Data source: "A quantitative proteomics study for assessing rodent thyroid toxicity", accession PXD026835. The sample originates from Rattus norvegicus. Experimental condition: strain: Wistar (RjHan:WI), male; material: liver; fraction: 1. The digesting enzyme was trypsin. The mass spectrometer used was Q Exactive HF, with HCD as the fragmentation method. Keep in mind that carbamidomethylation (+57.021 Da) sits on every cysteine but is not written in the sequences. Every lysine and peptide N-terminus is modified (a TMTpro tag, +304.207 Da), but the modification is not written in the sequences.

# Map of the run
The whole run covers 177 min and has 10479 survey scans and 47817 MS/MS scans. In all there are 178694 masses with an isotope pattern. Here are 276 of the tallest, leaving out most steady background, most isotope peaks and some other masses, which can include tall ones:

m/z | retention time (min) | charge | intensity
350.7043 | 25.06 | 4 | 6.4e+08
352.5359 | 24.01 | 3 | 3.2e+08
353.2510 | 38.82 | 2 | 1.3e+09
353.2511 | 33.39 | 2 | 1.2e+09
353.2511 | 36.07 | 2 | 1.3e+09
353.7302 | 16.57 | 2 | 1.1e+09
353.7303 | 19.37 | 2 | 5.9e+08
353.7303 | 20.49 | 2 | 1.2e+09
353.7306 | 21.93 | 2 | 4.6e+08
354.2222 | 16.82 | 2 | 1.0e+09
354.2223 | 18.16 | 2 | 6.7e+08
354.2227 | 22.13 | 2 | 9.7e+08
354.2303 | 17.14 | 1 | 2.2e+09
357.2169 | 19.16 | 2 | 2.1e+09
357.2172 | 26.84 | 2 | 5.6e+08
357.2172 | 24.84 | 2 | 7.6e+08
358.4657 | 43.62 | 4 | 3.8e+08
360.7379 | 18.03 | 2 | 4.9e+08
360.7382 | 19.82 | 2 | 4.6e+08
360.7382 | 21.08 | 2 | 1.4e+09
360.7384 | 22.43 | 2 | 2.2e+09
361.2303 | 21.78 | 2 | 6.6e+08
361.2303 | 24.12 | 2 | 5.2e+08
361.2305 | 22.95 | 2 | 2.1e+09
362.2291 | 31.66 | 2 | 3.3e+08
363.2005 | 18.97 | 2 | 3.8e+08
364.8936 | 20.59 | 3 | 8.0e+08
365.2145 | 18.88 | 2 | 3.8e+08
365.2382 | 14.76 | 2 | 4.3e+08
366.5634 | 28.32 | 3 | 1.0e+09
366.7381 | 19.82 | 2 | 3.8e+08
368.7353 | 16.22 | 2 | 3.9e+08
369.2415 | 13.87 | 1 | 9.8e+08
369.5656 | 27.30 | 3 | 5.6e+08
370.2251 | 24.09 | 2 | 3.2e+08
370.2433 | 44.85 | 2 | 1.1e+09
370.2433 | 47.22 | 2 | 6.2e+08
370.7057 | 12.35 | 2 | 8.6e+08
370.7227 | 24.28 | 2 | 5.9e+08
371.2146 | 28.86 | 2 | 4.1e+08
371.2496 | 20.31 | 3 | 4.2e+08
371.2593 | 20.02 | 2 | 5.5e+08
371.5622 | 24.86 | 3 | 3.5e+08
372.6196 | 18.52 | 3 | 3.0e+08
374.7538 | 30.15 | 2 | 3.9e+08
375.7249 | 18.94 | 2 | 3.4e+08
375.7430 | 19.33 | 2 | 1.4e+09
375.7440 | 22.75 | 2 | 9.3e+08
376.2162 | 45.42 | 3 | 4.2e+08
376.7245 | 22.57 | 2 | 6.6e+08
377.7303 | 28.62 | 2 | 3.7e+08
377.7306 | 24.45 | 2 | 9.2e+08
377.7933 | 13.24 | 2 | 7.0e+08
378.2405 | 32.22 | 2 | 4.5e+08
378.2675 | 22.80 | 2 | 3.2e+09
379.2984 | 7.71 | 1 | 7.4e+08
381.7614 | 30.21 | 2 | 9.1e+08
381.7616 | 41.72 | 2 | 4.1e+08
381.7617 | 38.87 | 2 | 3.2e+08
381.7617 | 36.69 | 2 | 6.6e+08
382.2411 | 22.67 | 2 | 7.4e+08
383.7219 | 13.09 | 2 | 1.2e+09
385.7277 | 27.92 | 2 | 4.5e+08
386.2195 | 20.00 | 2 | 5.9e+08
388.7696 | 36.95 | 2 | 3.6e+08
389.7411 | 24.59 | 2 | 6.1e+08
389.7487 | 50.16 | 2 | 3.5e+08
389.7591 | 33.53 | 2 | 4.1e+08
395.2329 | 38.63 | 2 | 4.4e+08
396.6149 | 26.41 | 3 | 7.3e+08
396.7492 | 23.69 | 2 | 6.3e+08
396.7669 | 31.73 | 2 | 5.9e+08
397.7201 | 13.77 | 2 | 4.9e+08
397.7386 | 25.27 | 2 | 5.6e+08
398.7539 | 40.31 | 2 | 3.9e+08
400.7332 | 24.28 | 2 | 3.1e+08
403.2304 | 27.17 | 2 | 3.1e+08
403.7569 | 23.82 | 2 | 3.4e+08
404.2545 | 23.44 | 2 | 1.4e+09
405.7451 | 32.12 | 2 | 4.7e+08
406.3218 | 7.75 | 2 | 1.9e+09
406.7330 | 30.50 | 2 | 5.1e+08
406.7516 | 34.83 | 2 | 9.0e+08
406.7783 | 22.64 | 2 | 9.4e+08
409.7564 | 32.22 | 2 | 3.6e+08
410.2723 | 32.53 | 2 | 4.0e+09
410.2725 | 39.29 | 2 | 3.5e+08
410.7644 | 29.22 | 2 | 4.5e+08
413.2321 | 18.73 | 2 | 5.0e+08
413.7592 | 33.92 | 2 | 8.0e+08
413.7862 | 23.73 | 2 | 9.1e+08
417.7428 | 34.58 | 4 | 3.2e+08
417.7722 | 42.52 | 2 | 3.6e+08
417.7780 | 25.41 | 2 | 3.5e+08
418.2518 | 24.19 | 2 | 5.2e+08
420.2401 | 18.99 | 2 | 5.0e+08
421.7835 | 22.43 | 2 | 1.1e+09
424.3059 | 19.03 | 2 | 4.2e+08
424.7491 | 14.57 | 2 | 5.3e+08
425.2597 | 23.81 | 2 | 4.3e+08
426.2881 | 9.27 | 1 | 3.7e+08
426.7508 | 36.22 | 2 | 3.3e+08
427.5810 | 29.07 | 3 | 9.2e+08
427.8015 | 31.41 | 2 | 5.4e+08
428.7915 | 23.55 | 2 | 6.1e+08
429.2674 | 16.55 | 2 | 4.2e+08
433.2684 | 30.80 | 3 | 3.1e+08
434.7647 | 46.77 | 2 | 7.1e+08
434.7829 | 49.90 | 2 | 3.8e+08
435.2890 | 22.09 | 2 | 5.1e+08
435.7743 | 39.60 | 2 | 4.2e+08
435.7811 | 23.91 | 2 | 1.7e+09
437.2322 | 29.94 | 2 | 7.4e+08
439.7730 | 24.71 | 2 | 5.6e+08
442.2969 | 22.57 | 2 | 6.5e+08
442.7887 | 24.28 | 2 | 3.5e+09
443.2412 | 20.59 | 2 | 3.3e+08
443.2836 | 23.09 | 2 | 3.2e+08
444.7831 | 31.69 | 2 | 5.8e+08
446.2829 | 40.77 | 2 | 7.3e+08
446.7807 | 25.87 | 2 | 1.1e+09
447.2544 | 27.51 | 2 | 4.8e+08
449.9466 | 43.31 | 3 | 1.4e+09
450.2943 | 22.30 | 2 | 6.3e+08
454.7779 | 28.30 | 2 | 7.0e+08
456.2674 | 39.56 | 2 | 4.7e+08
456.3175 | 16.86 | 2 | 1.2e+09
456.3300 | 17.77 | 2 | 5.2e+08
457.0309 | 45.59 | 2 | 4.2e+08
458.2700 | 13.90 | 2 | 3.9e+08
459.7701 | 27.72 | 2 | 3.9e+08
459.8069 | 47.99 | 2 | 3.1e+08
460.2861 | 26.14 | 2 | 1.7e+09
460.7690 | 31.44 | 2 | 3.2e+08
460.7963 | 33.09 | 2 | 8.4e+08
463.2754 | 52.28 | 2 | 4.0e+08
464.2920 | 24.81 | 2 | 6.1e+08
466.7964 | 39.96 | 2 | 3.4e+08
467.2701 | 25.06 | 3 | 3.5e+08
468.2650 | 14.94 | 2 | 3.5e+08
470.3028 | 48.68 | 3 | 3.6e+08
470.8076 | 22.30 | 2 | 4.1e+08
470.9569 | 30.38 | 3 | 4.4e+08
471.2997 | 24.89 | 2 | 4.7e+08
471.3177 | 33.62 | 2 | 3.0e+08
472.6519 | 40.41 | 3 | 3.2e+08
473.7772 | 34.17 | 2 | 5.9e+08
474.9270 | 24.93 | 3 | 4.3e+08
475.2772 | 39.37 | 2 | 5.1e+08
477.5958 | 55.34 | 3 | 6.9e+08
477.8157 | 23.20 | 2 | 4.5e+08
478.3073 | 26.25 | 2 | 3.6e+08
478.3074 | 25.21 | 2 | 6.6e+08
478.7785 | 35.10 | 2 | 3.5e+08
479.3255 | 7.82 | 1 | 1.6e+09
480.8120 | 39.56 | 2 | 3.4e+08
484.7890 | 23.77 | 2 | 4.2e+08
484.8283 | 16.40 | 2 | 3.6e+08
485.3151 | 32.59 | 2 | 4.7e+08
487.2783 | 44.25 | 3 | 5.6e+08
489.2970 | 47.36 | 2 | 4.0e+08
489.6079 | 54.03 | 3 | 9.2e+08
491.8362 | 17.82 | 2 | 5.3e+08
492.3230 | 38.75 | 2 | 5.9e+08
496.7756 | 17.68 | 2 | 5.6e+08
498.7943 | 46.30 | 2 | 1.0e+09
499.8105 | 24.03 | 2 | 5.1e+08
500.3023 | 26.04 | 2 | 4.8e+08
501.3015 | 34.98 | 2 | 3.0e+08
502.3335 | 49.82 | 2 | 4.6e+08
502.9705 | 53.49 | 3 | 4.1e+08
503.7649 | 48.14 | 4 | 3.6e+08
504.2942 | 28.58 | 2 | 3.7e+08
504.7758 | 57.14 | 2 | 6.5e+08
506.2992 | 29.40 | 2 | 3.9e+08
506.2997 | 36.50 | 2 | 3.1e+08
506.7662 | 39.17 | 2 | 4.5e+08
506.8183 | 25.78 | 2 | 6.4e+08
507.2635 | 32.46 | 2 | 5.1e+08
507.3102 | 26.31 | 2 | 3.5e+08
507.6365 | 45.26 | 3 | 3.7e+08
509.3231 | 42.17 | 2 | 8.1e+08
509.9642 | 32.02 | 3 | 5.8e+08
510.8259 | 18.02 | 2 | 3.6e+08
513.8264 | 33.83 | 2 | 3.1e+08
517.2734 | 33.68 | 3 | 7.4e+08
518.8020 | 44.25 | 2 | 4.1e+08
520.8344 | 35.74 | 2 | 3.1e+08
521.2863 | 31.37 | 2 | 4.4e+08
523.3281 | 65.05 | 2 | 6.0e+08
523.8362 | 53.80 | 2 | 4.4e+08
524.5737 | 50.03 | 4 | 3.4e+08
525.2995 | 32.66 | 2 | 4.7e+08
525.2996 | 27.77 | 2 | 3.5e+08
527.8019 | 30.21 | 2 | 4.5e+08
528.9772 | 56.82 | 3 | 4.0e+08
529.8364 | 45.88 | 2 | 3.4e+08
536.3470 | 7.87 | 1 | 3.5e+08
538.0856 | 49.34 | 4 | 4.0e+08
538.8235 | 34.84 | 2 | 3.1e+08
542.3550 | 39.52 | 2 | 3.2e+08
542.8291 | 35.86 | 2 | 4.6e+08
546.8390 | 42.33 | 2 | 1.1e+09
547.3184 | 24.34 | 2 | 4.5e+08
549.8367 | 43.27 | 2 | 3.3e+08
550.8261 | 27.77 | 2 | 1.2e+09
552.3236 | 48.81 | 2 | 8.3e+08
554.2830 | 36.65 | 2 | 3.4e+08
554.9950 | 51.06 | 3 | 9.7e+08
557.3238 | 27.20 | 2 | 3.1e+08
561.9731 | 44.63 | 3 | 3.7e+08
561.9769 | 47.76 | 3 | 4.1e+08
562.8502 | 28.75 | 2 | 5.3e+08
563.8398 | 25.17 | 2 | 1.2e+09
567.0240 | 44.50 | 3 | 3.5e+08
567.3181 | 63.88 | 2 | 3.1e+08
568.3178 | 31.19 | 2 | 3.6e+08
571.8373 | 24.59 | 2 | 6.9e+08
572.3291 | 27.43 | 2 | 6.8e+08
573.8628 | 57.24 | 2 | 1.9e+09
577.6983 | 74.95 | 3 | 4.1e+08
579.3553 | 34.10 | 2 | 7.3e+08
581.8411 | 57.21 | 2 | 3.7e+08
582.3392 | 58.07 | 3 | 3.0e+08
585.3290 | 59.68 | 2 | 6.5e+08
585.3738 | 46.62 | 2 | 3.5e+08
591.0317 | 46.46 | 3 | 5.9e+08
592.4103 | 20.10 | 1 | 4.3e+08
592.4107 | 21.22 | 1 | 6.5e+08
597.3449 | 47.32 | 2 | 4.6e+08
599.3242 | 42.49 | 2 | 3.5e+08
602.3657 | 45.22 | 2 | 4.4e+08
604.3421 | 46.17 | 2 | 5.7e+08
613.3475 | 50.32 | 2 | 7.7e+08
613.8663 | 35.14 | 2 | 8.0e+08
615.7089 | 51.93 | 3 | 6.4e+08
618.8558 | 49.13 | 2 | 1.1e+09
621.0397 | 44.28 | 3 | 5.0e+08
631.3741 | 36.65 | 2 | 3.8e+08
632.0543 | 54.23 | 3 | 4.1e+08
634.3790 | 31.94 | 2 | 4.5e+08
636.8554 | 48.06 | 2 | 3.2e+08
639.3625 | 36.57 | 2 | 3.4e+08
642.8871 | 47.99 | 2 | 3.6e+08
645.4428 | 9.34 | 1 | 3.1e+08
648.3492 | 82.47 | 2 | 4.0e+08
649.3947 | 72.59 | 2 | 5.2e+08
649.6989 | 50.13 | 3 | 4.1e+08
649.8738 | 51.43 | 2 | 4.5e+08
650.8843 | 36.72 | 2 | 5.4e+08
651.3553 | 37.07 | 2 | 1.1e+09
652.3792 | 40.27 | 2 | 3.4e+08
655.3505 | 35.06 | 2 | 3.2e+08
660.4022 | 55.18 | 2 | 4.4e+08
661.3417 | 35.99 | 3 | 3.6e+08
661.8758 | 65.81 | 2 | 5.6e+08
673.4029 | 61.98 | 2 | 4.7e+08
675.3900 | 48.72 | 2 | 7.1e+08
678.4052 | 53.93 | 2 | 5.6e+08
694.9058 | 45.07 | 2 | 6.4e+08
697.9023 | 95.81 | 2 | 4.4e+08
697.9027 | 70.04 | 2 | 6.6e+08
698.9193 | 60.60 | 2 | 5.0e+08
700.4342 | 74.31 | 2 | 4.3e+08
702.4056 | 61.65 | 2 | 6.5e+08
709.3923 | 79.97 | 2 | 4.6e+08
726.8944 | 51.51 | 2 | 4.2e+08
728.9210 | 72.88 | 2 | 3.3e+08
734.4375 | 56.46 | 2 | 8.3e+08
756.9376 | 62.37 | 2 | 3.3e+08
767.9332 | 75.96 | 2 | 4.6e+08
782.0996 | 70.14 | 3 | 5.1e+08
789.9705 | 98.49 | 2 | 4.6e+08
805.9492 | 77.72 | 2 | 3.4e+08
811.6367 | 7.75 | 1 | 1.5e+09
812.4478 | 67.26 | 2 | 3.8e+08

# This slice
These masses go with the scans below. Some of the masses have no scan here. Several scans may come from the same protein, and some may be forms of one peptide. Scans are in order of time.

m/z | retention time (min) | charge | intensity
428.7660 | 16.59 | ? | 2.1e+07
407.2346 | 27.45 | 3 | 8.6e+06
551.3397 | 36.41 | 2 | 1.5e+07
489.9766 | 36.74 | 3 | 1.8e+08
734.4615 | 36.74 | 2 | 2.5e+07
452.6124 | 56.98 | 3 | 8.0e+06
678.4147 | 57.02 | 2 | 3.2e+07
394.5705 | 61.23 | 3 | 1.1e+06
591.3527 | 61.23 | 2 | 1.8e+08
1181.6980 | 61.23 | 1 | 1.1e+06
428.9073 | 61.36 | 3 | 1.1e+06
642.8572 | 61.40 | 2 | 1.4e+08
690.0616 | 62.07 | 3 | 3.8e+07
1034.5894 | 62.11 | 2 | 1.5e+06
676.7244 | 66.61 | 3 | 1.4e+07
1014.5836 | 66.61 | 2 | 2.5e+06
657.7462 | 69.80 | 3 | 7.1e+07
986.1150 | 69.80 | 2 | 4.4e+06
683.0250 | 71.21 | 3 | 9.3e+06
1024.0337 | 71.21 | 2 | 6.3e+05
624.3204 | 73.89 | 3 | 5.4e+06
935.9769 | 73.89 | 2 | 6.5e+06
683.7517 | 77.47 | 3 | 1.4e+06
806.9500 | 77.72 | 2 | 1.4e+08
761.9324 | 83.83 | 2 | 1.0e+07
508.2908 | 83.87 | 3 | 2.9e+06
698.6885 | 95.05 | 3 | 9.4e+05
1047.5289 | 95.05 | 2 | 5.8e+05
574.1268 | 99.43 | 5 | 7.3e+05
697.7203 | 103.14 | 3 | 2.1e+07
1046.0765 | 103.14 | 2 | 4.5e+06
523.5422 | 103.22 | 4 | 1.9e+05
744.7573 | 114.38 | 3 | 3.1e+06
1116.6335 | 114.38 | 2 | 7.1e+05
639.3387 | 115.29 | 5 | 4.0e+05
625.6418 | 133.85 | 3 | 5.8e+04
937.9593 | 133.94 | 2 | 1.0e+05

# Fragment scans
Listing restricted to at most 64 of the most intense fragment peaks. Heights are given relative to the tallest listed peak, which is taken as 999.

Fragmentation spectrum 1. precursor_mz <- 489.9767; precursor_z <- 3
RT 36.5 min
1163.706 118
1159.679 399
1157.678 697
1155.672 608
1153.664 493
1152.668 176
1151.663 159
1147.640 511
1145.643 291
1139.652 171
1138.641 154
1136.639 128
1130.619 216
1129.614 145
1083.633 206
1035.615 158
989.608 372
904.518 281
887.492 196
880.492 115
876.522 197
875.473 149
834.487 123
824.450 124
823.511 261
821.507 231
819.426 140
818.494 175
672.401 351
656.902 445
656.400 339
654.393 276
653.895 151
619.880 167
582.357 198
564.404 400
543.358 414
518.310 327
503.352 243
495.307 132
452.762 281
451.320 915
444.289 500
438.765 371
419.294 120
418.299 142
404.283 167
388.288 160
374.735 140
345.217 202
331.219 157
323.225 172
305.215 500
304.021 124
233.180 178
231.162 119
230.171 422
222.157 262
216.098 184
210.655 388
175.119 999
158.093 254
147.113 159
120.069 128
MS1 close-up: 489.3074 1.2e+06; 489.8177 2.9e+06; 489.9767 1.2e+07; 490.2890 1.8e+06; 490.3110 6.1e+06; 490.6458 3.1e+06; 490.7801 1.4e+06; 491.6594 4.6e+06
Ions assigned:
451.320 → y1+
305.215 → tag ion
543.358 → b2-NH3+
564.404 → y2+
672.401 → b3-NH3+
904.518 → b5+
452.762 → b5++
345.217 → b3++
876.522 → a5+
887.492 → b5-NH3+
495.307 → y6-H2O++
231.162 → b1++
Likeliest peptide: RVESQLK
Est. probability: 0.90

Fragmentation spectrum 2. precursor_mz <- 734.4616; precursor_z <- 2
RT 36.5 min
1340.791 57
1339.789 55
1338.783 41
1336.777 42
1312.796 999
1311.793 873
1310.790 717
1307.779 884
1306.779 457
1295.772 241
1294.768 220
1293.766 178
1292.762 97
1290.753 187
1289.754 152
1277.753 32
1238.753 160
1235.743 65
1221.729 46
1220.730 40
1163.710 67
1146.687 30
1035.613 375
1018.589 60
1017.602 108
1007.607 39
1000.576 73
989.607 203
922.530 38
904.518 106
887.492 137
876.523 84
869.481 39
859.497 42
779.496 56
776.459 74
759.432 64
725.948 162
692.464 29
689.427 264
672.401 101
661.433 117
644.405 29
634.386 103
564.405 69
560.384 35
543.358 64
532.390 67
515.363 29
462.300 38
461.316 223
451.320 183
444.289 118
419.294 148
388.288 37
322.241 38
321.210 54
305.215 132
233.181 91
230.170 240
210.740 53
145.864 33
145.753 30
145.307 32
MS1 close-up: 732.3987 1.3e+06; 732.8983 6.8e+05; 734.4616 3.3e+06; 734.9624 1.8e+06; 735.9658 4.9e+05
The same neutral mass as scan 1, in a different charge state and at about the same time. Shared peaks include scan 1's b5+, y1+ and y2+.
Ions assigned:
689.427 → b3+
461.316 → b1+
989.607 → a6+
451.320 → y1+
725.948 → parent-NH3++
887.492 → b5-NH3+
305.215 → tag ion
661.433 → a3+
1017.602 → b6+
904.518 → b5+
672.401 → b3-NH3+
876.523 → a5+
776.459 → b4+
1000.576 → b6-NH3+
564.405 → y2+
532.390 → a2+
759.432 → b4-NH3+
543.358 → b2-NH3+
779.496 → y4+
1007.607 → y6+
560.384 → b2+
692.464 → y3+
Likeliest peptide: RVESQLK
Est. probability: 0.99

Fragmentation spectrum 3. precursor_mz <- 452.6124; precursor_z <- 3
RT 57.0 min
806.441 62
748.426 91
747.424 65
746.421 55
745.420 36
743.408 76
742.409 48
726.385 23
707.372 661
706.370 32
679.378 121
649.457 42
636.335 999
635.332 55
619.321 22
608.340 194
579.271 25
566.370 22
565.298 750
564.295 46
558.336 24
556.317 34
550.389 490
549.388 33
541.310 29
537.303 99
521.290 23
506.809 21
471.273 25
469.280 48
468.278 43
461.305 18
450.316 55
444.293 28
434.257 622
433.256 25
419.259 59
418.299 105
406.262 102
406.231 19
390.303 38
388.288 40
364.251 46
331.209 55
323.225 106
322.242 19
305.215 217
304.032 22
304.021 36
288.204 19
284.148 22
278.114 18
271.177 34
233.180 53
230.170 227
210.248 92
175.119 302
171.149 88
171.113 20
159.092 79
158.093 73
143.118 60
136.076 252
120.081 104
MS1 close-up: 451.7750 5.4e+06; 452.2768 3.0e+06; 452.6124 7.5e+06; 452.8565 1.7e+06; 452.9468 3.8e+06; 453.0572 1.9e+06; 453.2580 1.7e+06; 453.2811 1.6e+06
Ions assigned:
636.335 → b3+
565.298 → b2+
707.372 → b4+
434.257 → b1+
550.389 → y2+
305.215 → tag ion
608.340 → a3+
679.378 → a4+
406.262 → a1+
537.303 → a2+
806.441 → b5+
143.118 → int AV-CO
649.457 → y3+
171.113 → int AV
Likeliest peptide: EMAAVVK
Est. probability: 0.98

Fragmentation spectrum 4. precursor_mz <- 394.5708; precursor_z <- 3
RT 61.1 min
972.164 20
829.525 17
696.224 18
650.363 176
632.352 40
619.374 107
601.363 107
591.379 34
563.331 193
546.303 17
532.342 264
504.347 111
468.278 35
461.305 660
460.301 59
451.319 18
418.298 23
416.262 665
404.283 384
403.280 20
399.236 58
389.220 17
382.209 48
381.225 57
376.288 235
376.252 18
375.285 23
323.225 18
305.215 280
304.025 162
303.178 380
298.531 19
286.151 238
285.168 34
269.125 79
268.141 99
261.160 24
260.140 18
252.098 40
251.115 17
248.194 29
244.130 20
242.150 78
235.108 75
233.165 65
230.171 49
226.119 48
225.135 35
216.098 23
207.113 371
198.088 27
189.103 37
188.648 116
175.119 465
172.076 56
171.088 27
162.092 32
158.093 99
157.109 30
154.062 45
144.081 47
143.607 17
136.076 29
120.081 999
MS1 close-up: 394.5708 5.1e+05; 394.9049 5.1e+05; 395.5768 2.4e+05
Ions assigned:
120.081 → F immonium
416.262 → y3+
461.305 → b2+
175.119 → y1+
404.283 → b1+
303.178 → y2+
207.113 → int SF-CO
305.215 → tag ion
532.342 → b3+
286.151 → y2-NH3+
376.288 → a1+
563.331 → y4+
650.363 → y5+
504.347 → a3+
601.363 → b4-H2O+
619.374 → b4+
158.093 → y1-NH3+
242.150 → int LQ
235.108 → int SF
233.165 → int FL-CO
399.236 → y3-NH3+
632.352 → y5-H2O+
285.168 → y2-H2O+
591.379 → a4+
157.109 → y1-H2O+
198.088 → int GAS-H2O
261.160 → int FL
216.098 → int GAS
389.220 → int FLQ
546.303 → y4-NH3+
Likeliest peptide: VGASFLQR
Est. probability: 0.99

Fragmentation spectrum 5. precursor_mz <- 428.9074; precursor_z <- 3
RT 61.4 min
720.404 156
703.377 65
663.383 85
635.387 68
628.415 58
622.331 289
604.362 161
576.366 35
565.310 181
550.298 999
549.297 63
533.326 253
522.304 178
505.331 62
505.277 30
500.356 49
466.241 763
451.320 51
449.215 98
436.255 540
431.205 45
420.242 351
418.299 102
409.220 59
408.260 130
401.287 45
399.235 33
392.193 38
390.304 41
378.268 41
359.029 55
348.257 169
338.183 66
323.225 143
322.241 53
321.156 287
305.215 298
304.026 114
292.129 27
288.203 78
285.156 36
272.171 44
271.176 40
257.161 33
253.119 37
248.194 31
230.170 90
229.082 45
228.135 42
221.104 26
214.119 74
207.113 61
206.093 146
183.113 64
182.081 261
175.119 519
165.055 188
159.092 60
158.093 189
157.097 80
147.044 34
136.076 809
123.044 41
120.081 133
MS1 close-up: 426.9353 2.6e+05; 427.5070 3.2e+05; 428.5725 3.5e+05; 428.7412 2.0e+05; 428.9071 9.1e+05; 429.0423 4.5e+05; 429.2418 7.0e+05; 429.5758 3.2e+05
Ions assigned:
550.298 → b2+
136.076 → Y immonium
466.241 → y4+
436.255 → b1+
175.119 → y1+
305.215 → tag ion
622.331 → y6+
321.156 → y2-NH3+
158.093 → y1-NH3+
565.310 → y5+
522.304 → a2+
720.404 → b4+
408.260 → a1+
449.215 → y4-NH3+
663.383 → b3+
157.097 → int GV
214.119 → int GVG
635.387 → a3+
338.183 → y2+
703.377 → b4-NH3+
409.220 → y3+
228.135 → int NL
392.193 → y3-NH3+
285.156 → int NLG
292.129 → int GAY
Likeliest peptide: MNLGVGAYR
Est. probability: 0.99

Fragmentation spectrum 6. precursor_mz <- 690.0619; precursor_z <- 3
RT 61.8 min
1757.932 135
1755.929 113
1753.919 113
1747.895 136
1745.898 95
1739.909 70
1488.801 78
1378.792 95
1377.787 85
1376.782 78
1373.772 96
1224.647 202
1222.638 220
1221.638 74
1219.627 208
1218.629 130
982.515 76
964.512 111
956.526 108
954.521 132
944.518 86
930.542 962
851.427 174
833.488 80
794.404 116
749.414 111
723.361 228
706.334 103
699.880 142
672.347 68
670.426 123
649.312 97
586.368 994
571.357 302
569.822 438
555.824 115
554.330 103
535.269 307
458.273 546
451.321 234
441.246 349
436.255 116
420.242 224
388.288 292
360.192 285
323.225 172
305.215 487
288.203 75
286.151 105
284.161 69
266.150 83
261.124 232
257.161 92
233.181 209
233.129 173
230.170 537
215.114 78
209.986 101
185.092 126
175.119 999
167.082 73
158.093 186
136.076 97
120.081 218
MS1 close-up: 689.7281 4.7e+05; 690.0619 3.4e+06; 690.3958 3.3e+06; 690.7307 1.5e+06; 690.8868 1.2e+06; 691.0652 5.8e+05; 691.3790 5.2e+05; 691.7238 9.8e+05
Ions assigned:
175.119 → y1+
930.542 → y8+
458.273 → y4+
305.215 → tag ion
569.822 → b5++
441.246 → y4-NH3+
535.269 → b2+
571.357 → y5+
360.192 → int PYV
261.124 → int PY
420.242 → b1+
158.093 → y1-NH3+
233.129 → int PY-CO
699.880 → b7++
185.092 → int PS
670.426 → y6+
749.414 → b8++
554.330 → y5-NH3+
706.334 → b4+
649.312 → b3+
136.076 → Y immonium
257.161 → y2-NH3+
266.150 → int PSV-H2O
833.488 → y7+
167.082 → int PS-H2O
284.161 → int PSV
Likeliest peptide: DDNGKPYVLPSVR
Est. probability: 0.99

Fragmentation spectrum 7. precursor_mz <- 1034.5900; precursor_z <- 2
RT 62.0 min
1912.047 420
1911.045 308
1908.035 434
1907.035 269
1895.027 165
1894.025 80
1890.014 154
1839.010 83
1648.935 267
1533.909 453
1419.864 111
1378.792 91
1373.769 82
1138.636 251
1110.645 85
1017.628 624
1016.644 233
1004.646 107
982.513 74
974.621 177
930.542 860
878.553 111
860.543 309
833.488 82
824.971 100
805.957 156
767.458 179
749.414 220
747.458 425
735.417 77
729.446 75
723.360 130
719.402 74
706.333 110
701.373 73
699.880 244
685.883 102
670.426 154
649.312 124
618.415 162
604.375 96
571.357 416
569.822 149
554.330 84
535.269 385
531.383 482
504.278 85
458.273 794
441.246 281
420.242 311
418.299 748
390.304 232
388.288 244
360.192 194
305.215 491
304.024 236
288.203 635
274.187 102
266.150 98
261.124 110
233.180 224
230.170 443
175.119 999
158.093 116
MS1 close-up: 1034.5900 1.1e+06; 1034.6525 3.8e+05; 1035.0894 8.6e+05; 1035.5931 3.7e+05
The same neutral mass as scan 6, at another charge and at about the same time. Recurring here: scan 6's b7++, b8++, y1+, y4+, y5+, y6+, y7+ and y8+.
Ions assigned:
175.119 → y1+
930.542 → y8+
458.273 → y4+
305.215 → tag ion
1533.909 → y11+
571.357 → y5+
535.269 → b2+
420.242 → b1+
441.246 → y4-NH3+
1648.935 → y12+
1138.636 → b5+
699.880 → b7++
749.414 → b8++
360.192 → int PYV
767.458 → y11++
805.957 → b9++
670.426 → y6+
649.312 → b3+
158.093 → y1-NH3+
1419.864 → y10+
706.333 → b4+
261.124 → int PY
274.187 → y2+
824.971 → y12++
604.375 → int NGK
1110.645 → a5+
554.330 → y5-NH3+
833.488 → y7+
719.402 → int DNGK
Likeliest peptide: DDNGKPYVLPSVR
Est. probability: 0.99

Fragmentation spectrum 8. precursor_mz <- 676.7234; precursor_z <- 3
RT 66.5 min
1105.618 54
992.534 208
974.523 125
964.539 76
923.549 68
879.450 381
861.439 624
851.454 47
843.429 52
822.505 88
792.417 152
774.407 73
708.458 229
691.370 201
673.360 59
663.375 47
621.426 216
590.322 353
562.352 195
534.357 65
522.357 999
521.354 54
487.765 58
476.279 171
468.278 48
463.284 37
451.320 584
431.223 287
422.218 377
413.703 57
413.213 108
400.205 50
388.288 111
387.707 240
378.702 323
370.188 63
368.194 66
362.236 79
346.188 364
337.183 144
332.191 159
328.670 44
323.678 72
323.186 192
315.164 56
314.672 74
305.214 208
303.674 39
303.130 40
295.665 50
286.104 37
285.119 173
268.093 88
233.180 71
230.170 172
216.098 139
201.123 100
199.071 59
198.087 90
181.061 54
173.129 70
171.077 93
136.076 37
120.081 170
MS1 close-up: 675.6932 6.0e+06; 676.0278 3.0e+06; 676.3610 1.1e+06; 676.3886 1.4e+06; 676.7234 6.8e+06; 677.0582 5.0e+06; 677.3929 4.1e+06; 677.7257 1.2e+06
Ions assigned:
522.357 → y2+
861.439 → b6-H2O+
451.320 → y1+
879.450 → b6+
590.322 → b3+
708.458 → y4+
621.426 → y3+
305.214 → tag ion
992.534 → b7+
691.370 → b4+
285.119 → int SQS-H2O
476.279 → b2+
792.417 → b5+
216.098 → int NT
974.523 → b7-H2O+
201.123 → int SL
198.087 → int NT-H2O
362.236 → b1+
964.539 → a7+
774.407 → b5-H2O+
173.129 → int SL-CO
923.549 → y6+
673.360 → b4-H2O+
315.164 → int QSV
1105.618 → b8+
851.454 → a6+
663.375 → a4+
303.130 → int SQS
Likeliest peptide: GNNTTSLLSQSVAK
Est. probability: 0.99

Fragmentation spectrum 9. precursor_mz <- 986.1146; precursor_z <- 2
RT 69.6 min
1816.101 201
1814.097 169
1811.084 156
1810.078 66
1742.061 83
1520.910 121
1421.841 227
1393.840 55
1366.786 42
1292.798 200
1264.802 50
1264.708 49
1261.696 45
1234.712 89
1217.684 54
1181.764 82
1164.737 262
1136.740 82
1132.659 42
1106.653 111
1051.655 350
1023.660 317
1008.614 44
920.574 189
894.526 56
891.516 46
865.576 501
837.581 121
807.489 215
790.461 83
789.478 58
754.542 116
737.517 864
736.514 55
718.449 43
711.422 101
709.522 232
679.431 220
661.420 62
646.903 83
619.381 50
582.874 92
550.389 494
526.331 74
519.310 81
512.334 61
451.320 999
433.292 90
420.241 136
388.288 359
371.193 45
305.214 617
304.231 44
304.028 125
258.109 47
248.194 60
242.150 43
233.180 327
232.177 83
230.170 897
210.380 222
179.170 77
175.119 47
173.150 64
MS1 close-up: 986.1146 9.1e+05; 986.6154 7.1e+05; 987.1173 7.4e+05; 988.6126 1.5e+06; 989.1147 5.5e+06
Ions assigned:
451.320 → y1+
737.517 → b1+
305.214 → tag ion
865.576 → b2+
550.389 → y2+
1051.655 → b3+
1023.660 → a3+
1164.737 → b4+
709.522 → a1+
1421.841 → b6+
679.431 → y3+
807.489 → y4+
1292.798 → b5+
920.574 → y5+
837.581 → a2+
1520.910 → b7+
1106.653 → y6+
711.422 → b6++
582.874 → b4++
1234.712 → y7+
790.461 → y4-NH3+
646.903 → b5++
1136.740 → a4+
661.420 → y3-H2O+
789.478 → y4-H2O+
1393.840 → a6+
1217.684 → y7-NH3+
1264.802 → a5+
258.109 → int QE
371.193 → int LQE
242.150 → int LQ
Likeliest peptide: KQWLQEVK
Est. probability: 0.99

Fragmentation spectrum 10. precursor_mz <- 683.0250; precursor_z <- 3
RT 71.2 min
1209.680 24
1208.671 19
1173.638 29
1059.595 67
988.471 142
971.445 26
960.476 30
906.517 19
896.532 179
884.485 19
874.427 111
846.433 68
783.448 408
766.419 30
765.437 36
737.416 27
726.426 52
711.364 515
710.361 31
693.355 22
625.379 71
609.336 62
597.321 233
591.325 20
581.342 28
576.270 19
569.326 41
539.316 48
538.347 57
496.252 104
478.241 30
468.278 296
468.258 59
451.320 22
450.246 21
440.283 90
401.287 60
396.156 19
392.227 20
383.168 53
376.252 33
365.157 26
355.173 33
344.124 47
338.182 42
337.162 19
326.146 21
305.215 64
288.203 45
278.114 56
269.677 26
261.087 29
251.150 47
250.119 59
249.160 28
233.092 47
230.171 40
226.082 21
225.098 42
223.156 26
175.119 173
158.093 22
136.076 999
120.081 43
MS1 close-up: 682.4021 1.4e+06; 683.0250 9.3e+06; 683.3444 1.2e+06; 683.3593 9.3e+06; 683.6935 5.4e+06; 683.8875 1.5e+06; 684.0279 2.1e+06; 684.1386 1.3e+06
Ions assigned:
136.076 → Y immonium
711.364 → b3+
783.448 → y7+
468.278 → b1+
597.321 → b2+
896.532 → y8+
175.119 → y1+
988.471 → b5+
874.427 → b4+
440.283 → a1+
625.379 → y5+
846.433 → a4+
1059.595 → y9+
305.215 → tag ion
401.287 → y3+
250.119 → int NY-CO
538.347 → y4+
278.114 → int NY
383.168 → int GTSH
726.426 → y6+
251.150 → int HL
288.203 → y2+
338.182 → int SHL
225.098 → int SH
569.326 → a2+
765.437 → y7-H2O+
766.419 → y7-NH3+
960.476 → a5+
1173.638 → y10+
971.445 → b5-NH3+
269.677 → y4++
223.156 → int HL-CO
158.093 → y1-NH3+
693.355 → b3-H2O+
326.146 → int TSH
392.227 → y7++
Likeliest peptide: YENYNYLGTSHLLR
Est. probability: 0.99

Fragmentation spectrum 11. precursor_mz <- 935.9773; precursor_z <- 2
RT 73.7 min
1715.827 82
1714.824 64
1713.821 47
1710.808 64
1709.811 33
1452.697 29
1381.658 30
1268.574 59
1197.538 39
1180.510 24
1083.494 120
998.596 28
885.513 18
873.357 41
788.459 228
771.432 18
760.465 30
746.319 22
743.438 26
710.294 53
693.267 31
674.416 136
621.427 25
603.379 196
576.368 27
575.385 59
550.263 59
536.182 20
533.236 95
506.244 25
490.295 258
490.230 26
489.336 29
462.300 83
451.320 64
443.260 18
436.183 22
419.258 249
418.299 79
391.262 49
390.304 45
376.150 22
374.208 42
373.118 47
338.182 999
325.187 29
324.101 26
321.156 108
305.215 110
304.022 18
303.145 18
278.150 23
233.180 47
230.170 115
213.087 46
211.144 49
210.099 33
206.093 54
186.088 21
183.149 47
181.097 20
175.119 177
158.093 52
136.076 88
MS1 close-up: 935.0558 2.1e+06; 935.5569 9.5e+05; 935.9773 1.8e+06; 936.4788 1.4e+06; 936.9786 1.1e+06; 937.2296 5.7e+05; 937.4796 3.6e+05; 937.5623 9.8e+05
Ions assigned:
338.182 → y2+
490.295 → b2+
419.258 → b1+
788.459 → b5+
603.379 → b3+
175.119 → y1+
674.416 → b4+
1083.494 → y8+
305.215 → tag ion
321.156 → y2-NH3+
533.236 → y4-NH3+
136.076 → Y immonium
462.300 → a2+
1268.574 → y10+
575.385 → a3+
550.263 → y4+
710.294 → y5+
158.093 → y1-NH3+
391.262 → a1+
211.144 → int PL
373.118 → int CPD
183.149 → int PL-CO
213.087 → int PD
374.208 → int PLY
873.357 → y6+
1197.538 → y9+
693.267 → y5-NH3+
1381.658 → y11+
760.465 → a5+
1452.697 → y12+
325.187 → int NPL
998.596 → b7+
324.101 → int YC
1180.510 → y9-NH3+
376.150 → int PDY
746.319 → int PLYCPD
436.183 → y3-NH3+
186.088 → int AN
536.182 → int YCPD
885.513 → b6+
771.432 → b5-NH3+
Likeliest peptide: NALANPLYCPDYR
Est. probability: 0.99

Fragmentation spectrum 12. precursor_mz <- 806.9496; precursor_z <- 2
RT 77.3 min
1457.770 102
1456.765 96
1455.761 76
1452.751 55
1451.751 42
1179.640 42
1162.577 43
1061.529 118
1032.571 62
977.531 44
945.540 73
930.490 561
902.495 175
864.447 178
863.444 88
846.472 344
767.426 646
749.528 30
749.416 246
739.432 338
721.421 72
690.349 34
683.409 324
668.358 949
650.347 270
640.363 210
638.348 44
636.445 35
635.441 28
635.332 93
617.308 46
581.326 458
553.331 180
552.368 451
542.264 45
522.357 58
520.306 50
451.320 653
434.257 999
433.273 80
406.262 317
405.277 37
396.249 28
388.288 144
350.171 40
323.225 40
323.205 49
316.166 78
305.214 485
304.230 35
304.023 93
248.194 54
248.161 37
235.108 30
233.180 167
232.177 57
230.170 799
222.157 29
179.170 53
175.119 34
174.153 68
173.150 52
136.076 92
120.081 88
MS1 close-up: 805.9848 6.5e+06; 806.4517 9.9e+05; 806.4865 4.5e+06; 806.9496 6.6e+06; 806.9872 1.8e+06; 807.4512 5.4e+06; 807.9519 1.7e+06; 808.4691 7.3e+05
Ions assigned:
434.257 → b1+
668.358 → b3+
451.320 → y1+
767.426 → b4+
930.490 → b5+
305.214 → tag ion
581.326 → b2+
552.368 → y2+
846.472 → y4+
739.432 → a4+
683.409 → y3+
406.262 → a1+
650.347 → b3-H2O+
749.416 → b4-H2O+
640.363 → a3+
553.331 → a2+
902.495 → a5+
1061.529 → b6+
136.076 → Y immonium
120.081 → F immonium
945.540 → y5+
1032.571 → y6+
1162.577 → b7+
1179.640 → y7+
350.171 → int SVY
235.108 → int FS
Likeliest peptide: EFSVYMTK
Est. probability: 0.99

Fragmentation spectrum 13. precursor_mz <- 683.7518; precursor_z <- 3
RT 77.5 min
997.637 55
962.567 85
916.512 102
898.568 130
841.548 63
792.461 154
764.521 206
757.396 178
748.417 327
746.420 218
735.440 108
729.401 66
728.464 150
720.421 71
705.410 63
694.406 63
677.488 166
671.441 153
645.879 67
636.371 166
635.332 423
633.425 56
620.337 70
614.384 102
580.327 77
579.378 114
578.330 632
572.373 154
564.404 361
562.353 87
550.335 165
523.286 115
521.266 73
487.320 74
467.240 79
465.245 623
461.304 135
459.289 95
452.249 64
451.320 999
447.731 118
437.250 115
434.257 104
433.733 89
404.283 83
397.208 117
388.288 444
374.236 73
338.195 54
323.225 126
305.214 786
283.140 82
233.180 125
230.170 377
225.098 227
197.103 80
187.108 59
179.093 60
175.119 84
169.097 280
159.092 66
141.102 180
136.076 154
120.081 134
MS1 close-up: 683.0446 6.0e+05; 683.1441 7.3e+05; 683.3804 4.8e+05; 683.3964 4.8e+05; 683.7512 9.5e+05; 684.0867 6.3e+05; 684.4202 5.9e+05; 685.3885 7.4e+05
Ions assigned:
451.320 → y1+
305.214 → tag ion
564.404 → y2+
764.521 → y4+
636.371 → b3+
677.488 → y3+
572.373 → b3-CH4SO+
792.461 → b5+
671.441 → b4-CH4SO+
728.464 → b5-CH4SO+
898.568 → b7-CH4SO+
523.286 → b2+
735.440 → b4+
459.289 → b2-CH4SO+
962.567 → b7+
452.249 → b1+
841.548 → b6-CH4SO+
997.637 → b8-CH4SO+
Likeliest peptide: M(ox)ALVGLGVSHSILK
Est. probability: 0.99

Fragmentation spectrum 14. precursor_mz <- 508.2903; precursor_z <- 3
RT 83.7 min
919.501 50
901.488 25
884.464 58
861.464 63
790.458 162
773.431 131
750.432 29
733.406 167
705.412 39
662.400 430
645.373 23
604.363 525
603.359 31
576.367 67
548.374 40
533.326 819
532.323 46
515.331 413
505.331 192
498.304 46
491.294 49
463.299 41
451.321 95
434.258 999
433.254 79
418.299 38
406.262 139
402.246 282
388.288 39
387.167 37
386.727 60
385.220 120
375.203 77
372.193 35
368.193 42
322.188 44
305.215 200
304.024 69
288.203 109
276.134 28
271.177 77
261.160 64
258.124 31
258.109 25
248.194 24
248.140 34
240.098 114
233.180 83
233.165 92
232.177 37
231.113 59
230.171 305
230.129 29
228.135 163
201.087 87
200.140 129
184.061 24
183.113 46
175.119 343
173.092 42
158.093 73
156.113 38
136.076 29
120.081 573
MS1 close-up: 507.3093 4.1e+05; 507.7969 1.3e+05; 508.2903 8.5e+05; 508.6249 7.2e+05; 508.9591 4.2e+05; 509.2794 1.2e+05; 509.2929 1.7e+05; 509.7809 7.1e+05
Ions assigned:
434.258 → b1+
533.326 → b2+
120.081 → F immonium
604.363 → b3+
662.400 → y5+
515.331 → y4+
175.119 → y1+
402.246 → y3+
305.215 → tag ion
505.331 → a2+
733.406 → b4+
228.135 → int LN
790.458 → y6+
406.262 → a1+
773.431 → y6-NH3+
200.140 → int LN-CO
385.220 → y3-NH3+
240.098 → int EQ-H2O
288.203 → y2+
233.165 → int FL-CO
201.087 → int AE
271.177 → y2-NH3+
375.203 → int FLN
158.093 → y1-NH3+
576.367 → a3+
261.160 → int FL
861.464 → b5+
919.501 → y7+
498.304 → y4-NH3+
173.092 → int AE-CO
705.412 → a4+
248.140 → int QF-CO
276.134 → int QF
258.109 → int EQ
901.488 → y7-H2O+
645.373 → y5-NH3+
Likeliest peptide: EVAEQFLNIR
Est. probability: 0.99

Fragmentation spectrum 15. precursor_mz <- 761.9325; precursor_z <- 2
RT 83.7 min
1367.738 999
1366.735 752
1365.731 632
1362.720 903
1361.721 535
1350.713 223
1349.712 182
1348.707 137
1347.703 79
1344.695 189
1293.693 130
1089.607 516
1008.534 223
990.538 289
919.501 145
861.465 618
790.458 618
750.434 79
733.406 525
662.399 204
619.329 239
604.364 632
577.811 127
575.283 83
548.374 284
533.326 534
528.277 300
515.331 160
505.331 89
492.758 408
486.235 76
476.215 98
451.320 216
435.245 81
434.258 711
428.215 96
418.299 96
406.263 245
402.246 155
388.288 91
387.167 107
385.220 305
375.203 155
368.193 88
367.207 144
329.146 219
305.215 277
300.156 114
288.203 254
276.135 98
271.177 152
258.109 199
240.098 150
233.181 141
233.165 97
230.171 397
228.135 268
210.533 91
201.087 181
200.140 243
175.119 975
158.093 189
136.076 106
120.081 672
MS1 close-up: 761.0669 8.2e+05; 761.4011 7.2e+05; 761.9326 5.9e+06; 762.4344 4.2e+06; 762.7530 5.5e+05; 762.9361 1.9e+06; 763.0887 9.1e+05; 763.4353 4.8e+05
The same neutral mass as scan 14, in a different charge state and at about the same time. Shared peaks include scan 14's b5+, y1+, y2+, y3+, y4+, y5+, y6+ and y7+.
Ions assigned:
175.119 → y1+
434.258 → b1+
120.081 → F immonium
604.364 → b3+
790.458 → y6+
861.465 → b5+
533.326 → b2+
733.406 → b4+
1089.607 → y9+
385.220 → y3-NH3+
990.538 → y8+
305.215 → tag ion
228.135 → int LN
288.203 → y2+
406.263 → a1+
200.140 → int LN-CO
1008.534 → b6+
329.146 → int AEQ
662.399 → y5+
258.109 → int EQ
158.093 → y1-NH3+
201.087 → int AE
515.331 → y4+
375.203 → int FLN
402.246 → y3+
271.177 → y2-NH3+
240.098 → int EQ-H2O
919.501 → y7+
300.156 → int VAE
476.215 → int AEQF
276.135 → int QF
428.215 → int VAEQ
505.331 → a2+
Likeliest peptide: EVAEQFLNIR
Est. probability: 0.99

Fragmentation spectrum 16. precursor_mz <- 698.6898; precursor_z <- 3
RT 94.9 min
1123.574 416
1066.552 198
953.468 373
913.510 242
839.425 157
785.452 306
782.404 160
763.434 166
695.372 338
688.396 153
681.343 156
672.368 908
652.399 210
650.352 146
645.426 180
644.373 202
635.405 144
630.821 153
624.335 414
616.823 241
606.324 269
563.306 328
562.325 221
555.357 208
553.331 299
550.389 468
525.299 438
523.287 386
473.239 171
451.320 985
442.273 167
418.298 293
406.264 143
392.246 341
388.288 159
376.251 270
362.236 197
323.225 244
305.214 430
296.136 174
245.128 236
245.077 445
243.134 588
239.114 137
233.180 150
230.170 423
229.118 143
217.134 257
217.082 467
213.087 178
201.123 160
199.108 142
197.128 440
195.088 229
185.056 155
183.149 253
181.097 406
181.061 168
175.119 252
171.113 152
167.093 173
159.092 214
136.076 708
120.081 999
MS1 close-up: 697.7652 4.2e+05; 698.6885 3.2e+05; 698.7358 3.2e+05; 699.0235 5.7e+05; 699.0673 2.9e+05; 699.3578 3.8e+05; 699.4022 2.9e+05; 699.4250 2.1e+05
Ions assigned:
120.081 → F immonium
243.134 → y2-H2O+
305.214 → tag ion
1123.574 → b9+
624.335 → b3+
523.287 → b2+
953.468 → b7+
392.246 → b1+
695.372 → b4+
606.324 → b3-H2O+
1066.552 → b8+
296.136 → int GHT
473.239 → int PFLD
782.404 → b5+
839.425 → b6+
681.343 → b11++
630.821 → b10++
Likeliest peptide: SMTASGNLGHTPFLDEL
Est. probability: 0.99

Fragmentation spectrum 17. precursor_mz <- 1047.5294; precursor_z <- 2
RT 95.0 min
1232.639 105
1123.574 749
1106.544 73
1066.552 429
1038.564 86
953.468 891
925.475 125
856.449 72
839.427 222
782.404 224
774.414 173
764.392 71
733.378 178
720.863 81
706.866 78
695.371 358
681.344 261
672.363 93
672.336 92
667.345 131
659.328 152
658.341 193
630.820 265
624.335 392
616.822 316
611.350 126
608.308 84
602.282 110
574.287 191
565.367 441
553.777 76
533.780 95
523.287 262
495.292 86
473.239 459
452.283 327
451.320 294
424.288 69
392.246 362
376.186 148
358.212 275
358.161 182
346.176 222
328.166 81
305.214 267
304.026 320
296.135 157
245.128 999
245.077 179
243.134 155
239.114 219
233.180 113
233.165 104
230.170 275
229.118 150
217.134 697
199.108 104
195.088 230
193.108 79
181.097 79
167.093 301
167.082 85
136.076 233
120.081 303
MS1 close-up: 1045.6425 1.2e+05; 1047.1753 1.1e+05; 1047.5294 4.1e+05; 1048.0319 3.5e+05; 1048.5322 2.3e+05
The same neutral mass as scan 16, at another charge and at about the same time. Recurring here: scan 16's b4+, b5+, b6+, b7+, b8+, b9+, b10++ and b11++.
Ions assigned:
953.468 → b7+
1123.574 → b9+
473.239 → int PFLD
1066.552 → b8+
624.335 → b3+
392.246 → b1+
695.371 → b4+
120.081 → F immonium
358.212 → int PFL
305.214 → tag ion
630.820 → b10++
523.287 → b2+
681.344 → b11++
782.404 → b5+
346.176 → int TPF
839.427 → b6+
358.161 → y3-H2O+
733.378 → y6+
296.135 → int GHT
243.134 → y2-H2O+
376.186 → int FLD
925.475 → a7+
602.282 → int PFLDE
672.336 → b11-H2O++
1038.564 → a8+
495.292 → a2+
328.166 → int TPF-H2O
720.863 → b12-H2O++
1106.544 → b9-NH3+
764.392 → b5-H2O+
Likeliest peptide: SMTASGNLGHTPFLDEL
Est. probability: 0.99

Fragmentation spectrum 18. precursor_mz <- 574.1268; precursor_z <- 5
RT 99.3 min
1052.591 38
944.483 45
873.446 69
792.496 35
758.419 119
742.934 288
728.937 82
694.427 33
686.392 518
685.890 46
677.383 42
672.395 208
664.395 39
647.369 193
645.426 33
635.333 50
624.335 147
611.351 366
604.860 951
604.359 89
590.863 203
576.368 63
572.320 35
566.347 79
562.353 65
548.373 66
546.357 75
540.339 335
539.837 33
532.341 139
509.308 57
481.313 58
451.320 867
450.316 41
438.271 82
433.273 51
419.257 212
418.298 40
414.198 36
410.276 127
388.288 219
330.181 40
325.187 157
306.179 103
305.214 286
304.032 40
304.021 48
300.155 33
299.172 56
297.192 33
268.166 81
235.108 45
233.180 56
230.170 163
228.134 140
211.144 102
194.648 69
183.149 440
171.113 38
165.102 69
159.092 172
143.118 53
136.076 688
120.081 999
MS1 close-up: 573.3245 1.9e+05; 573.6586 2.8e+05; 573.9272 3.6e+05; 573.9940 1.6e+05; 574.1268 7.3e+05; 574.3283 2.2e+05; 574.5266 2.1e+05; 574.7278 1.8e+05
Ions assigned:
120.081 → F immonium
604.860 → b5++
451.320 → y1+
136.076 → Y immonium
686.392 → b6++
183.149 → int LP-CO
611.351 → y2+
540.339 → b4++
742.934 → b7++
305.214 → tag ion
419.257 → b1+
647.369 → b3+
325.187 → int PIGG
228.134 → int IGG
532.341 → b2+
758.419 → y3+
306.179 → y2++
211.144 → int LP
438.271 → int PIGGL
268.166 → int PIG
873.446 → y4+
562.353 → int KE
509.308 → int PIGGLA
299.172 → int GGLA
143.118 → int IG-CO
944.483 → y5+
677.383 → b6-H2O++
171.113 → int IG
300.155 → int LAD
Likeliest peptide: NLDKEYLPIGGLADFCK isolated at M+1
Est. probability: 0.99

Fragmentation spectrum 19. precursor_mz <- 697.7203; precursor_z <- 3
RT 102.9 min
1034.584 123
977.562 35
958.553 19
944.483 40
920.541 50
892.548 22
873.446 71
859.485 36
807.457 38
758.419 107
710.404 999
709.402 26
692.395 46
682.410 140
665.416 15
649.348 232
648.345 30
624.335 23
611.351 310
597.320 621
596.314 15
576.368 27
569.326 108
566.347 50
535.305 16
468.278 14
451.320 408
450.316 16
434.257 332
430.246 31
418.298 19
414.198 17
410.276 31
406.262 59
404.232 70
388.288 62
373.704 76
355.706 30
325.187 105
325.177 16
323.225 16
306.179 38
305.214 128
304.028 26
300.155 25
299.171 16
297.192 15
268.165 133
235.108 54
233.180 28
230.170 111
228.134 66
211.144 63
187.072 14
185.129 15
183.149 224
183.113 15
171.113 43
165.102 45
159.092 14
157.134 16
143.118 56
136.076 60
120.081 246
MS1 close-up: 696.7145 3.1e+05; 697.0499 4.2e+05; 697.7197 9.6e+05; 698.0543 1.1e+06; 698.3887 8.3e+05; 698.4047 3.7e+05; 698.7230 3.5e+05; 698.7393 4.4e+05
Ions assigned:
710.404 → b3+
597.320 → b2+
451.320 → y1+
434.257 → b1+
611.351 → y2+
120.081 → F immonium
183.149 → int LP-CO
682.410 → a3+
268.165 → int PIG
305.214 → tag ion
1034.584 → b7+
569.326 → a2+
758.419 → y3+
325.187 → int PIGG
873.446 → y4+
228.134 → int IGG
211.144 → int LP
136.076 → Y immonium
406.262 → a1+
143.118 → int IG-CO
920.541 → b5+
692.395 → b3-H2O+
171.113 → int IG
944.483 → y5+
306.179 → y2++
807.457 → b4+
977.562 → b6+
300.155 → int LAD
892.548 → a5+
299.171 → int GGLA
157.134 → int LA-CO
185.129 → int LA
187.072 → int AD
Likeliest peptide: EYLPIGGLADFCK
Est. probability: 0.99

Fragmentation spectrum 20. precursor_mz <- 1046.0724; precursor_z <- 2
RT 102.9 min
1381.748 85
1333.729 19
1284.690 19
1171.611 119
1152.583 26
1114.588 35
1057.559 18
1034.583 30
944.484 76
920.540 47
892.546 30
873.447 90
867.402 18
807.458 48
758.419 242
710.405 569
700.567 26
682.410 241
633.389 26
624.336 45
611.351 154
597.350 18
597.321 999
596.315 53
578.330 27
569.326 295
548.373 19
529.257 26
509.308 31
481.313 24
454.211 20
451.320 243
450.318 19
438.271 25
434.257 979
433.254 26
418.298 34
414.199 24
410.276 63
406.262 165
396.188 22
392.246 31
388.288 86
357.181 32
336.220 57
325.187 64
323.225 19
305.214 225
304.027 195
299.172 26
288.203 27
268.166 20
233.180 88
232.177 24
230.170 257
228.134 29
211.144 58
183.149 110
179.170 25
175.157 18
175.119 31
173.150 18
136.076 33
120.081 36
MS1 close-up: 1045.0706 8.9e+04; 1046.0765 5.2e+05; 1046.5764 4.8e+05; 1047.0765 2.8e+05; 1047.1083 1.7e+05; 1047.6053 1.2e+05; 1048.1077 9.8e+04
The same neutral mass as scan 19, at another charge and at about the same time. Recurring here: that scan's b4+, b5+, b7+, y1+, y2+, y3+, y4+ and y5+.
Ions assigned:
597.321 → b2+
434.257 → b1+
710.405 → b3+
569.326 → a2+
451.320 → y1+
758.419 → y3+
682.410 → a3+
305.214 → tag ion
406.262 → a1+
611.351 → y2+
1171.611 → y8+
183.149 → int LP-CO
873.447 → y4+
1381.748 → y10+
944.484 → y5+
325.187 → int PIGG
211.144 → int LP
807.458 → b4+
920.540 → b5+
120.081 → F immonium
1114.588 → y7+
136.076 → Y immonium
509.308 → int PIGGLA
892.546 → a5+
1034.583 → b7+
228.134 → int IGG
299.172 → int GGLA
438.271 → int PIGGL
268.166 → int PIG
1284.690 → y9+
1333.729 → b10+
1057.559 → y6+
Likeliest peptide: EYLPIGGLADFCK
Est. probability: 0.99

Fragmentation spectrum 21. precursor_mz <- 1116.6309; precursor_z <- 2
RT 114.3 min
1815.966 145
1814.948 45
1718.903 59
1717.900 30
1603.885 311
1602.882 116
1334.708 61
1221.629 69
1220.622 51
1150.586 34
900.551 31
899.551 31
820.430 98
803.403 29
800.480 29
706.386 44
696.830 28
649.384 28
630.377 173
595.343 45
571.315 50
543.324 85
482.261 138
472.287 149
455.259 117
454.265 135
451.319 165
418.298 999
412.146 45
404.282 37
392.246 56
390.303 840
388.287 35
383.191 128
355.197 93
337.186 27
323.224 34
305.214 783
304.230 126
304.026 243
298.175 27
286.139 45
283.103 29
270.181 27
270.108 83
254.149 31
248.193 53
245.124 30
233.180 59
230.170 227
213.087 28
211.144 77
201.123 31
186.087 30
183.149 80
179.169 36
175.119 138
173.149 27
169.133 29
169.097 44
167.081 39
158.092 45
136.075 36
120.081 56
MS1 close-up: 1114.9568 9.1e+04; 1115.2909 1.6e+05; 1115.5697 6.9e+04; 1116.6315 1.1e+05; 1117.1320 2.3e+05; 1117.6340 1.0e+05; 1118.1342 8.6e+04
Ions assigned:
418.298 → b1+
390.303 → a1+
305.214 → tag ion
630.377 → b3+
472.287 → y4+
175.119 → y1+
482.261 → int PN(deam)GLV
383.191 → int PN(deam)GL
455.259 → y4-NH3+
1602.882 → y15+
820.430 → y7+
543.324 → y5+
270.108 → int PN(deam)G
183.149 → int PL-CO
211.144 → int PL
1221.629 → y11+ M+1
1718.903 → y16+ M+1
1220.622 → y11+
158.092 → y1-NH3+
595.343 → int PN(deam)GLVI
286.139 → int N(deam)GL
1814.948 → y17+
169.097 → int AP
706.386 → y6+
136.075 → Y immonium
201.123 → int SL
900.551 → b6+ M+1
899.551 → b6+
245.124 → y2-NH3+
1717.900 → y16+
803.403 → y7-NH3+
800.480 → b5+
213.087 → int PN(deam)
298.175 → int PLS
270.181 → int GLV
Likeliest peptide: LPN(deam)GLVIASLENYAPLSR
Est. probability: 0.99

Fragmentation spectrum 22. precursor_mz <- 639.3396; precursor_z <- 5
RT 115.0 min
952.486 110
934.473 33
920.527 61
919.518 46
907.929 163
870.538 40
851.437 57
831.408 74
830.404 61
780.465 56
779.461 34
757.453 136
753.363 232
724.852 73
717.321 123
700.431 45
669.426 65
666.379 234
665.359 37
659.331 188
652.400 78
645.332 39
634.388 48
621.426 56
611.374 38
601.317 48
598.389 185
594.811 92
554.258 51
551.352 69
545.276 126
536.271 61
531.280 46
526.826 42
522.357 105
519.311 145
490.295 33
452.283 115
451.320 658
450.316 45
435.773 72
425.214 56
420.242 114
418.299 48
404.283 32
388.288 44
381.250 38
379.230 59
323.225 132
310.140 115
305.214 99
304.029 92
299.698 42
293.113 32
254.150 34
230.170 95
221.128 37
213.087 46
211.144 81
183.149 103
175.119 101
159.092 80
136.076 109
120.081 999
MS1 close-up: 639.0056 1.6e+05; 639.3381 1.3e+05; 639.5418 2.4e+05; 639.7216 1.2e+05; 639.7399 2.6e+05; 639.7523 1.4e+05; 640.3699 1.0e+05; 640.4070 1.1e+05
Ions assigned:
120.081 → F immonium
451.320 → y1+
753.363 → b10++
659.331 → b8++
598.389 → y2+
907.929 → b13++
545.276 → b6++
310.140 → int PPD
952.486 → b5+
183.149 → int PI-CO
305.214 → tag ion
594.811 → b7++
211.144 → int PI
159.092 → W immonium
652.400 → y3-NH3+
724.852 → b9++
669.426 → y3+
536.271 → b6-H2O++
851.437 → b4+
780.465 → y4-H2O+
213.087 → int PD
299.698 → y2++
381.250 → int PILG
665.359 → b3+
Likeliest peptide: SSWWTHVEMGPPDPILGVTEAFK
Est. probability: 0.99

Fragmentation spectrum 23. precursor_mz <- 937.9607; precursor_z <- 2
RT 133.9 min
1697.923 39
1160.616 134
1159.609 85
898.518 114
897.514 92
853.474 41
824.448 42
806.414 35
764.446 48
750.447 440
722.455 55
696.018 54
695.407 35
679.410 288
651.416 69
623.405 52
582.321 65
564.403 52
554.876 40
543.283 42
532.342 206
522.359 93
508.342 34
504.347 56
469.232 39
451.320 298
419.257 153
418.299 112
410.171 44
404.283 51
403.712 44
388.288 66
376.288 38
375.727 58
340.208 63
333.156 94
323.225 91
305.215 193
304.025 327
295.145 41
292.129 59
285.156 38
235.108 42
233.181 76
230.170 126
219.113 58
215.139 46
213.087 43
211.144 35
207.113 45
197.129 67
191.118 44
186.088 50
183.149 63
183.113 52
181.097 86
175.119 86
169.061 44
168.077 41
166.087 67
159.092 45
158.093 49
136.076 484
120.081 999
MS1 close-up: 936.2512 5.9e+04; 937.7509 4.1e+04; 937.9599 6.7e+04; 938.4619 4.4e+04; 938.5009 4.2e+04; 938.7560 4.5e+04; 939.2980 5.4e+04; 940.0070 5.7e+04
Ions assigned:
120.081 → F immonium
136.076 → Y immonium
750.447 → b4+
679.410 → b3+
532.342 → b2+
305.215 → tag ion
419.257 → b1+
333.156 → y3-H2O+
897.514 → b5+
1159.609 → b7+
651.416 → a3+
166.087 → y1+
292.129 → int YQ
219.113 → int FA
504.347 → a2+
722.455 → a4+
186.088 → int QG
158.093 → int QG-CO
207.113 → int AY-CO
410.171 → int FFD
191.118 → int FA-CO
235.108 → int AY
295.145 → int FF
Likeliest peptide: NLFAFFDMAYQGF
Est. probability: 0.99

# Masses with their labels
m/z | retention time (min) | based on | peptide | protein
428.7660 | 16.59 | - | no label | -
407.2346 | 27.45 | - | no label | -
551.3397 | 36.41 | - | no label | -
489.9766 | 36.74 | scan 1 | RVESQLK | Got2
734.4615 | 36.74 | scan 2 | RVESQLK | Got2
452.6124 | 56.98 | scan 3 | EMAAVVK | Got2
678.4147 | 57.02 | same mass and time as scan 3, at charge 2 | EMAAVVK | Got2
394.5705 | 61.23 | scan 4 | VGASFLQR | Got2
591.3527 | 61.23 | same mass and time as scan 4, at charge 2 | VGASFLQR | Got2
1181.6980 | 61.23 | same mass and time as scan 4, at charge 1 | VGASFLQR | Got2
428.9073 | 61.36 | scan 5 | MNLGVGAYR | Got2
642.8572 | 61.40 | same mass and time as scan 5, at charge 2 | MNLGVGAYR | Got2
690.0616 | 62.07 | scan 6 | DDNGKPYVLPSVR | Got2
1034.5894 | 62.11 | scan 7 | DDNGKPYVLPSVR | Got2
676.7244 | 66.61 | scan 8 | GNNTTSLLSQSVAK | Uqcrc2
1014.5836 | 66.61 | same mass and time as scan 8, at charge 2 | GNNTTSLLSQSVAK | Uqcrc2
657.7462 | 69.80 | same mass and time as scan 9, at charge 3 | KQWLQEVK | Got2
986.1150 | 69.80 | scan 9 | KQWLQEVK | Got2
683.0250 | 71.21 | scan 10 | YENYNYLGTSHLLR | Uqcrc2
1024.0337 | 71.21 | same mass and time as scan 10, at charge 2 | YENYNYLGTSHLLR | Uqcrc2
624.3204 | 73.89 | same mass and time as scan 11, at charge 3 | NALANPLYCPDYR | Uqcrc2
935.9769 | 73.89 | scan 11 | NALANPLYCPDYR | Uqcrc2
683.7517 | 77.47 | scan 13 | M(ox)ALVGLGVSHSILK | Uqcrc2
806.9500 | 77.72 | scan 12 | EFSVYMTK | Got2
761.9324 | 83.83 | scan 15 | EVAEQFLNIR | Uqcrc2
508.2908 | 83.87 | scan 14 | EVAEQFLNIR | Uqcrc2
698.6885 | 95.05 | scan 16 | SMTASGNLGHTPFLDEL | Uqcrc2
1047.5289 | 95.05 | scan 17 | SMTASGNLGHTPFLDEL | Uqcrc2
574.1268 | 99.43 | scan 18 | NLDKEYLPIGGLADFCK isolated at M+1 | Got2
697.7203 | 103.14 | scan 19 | EYLPIGGLADFCK | Got2
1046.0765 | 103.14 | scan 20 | EYLPIGGLADFCK | Got2
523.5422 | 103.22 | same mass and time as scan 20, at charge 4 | EYLPIGGLADFCK | Got2
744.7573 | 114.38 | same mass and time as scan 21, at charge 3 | LPN(deam)GLVIASLENYAPLSR | Uqcrc2
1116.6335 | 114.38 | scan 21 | LPN(deam)GLVIASLENYAPLSR | Uqcrc2
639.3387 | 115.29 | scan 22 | SSWWTHVEMGPPDPILGVTEAFK | Got2
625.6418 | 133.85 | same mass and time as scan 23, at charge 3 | NLFAFFDMAYQGF | Got2
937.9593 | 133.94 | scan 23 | NLFAFFDMAYQGF | Got2

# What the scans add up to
- Scans 1, 2, 3, 4, 5, 6, 7, 9, 12, 18, 19, 20, 22 and 23: 11 peptides of Aspartate aminotransferase, mitochondrial (Got2, P00507). These scans cover residues 30-52, 60-81, 91-107, 140-147, 228-234, 237-249, 303-309, 338-345 and 397-404 of its 430 residues.
- Scans 8, 10, 11, 13, 14, 15, 16, 17 and 21: 7 peptides of Cytochrome b-c1 complex subunit 2, mitochondrial (Uqcrc2, P32551). These scans cover residues 42-59, 70-83, 183-195, 217-240, 301-314 and 436-452 of its 452 residues.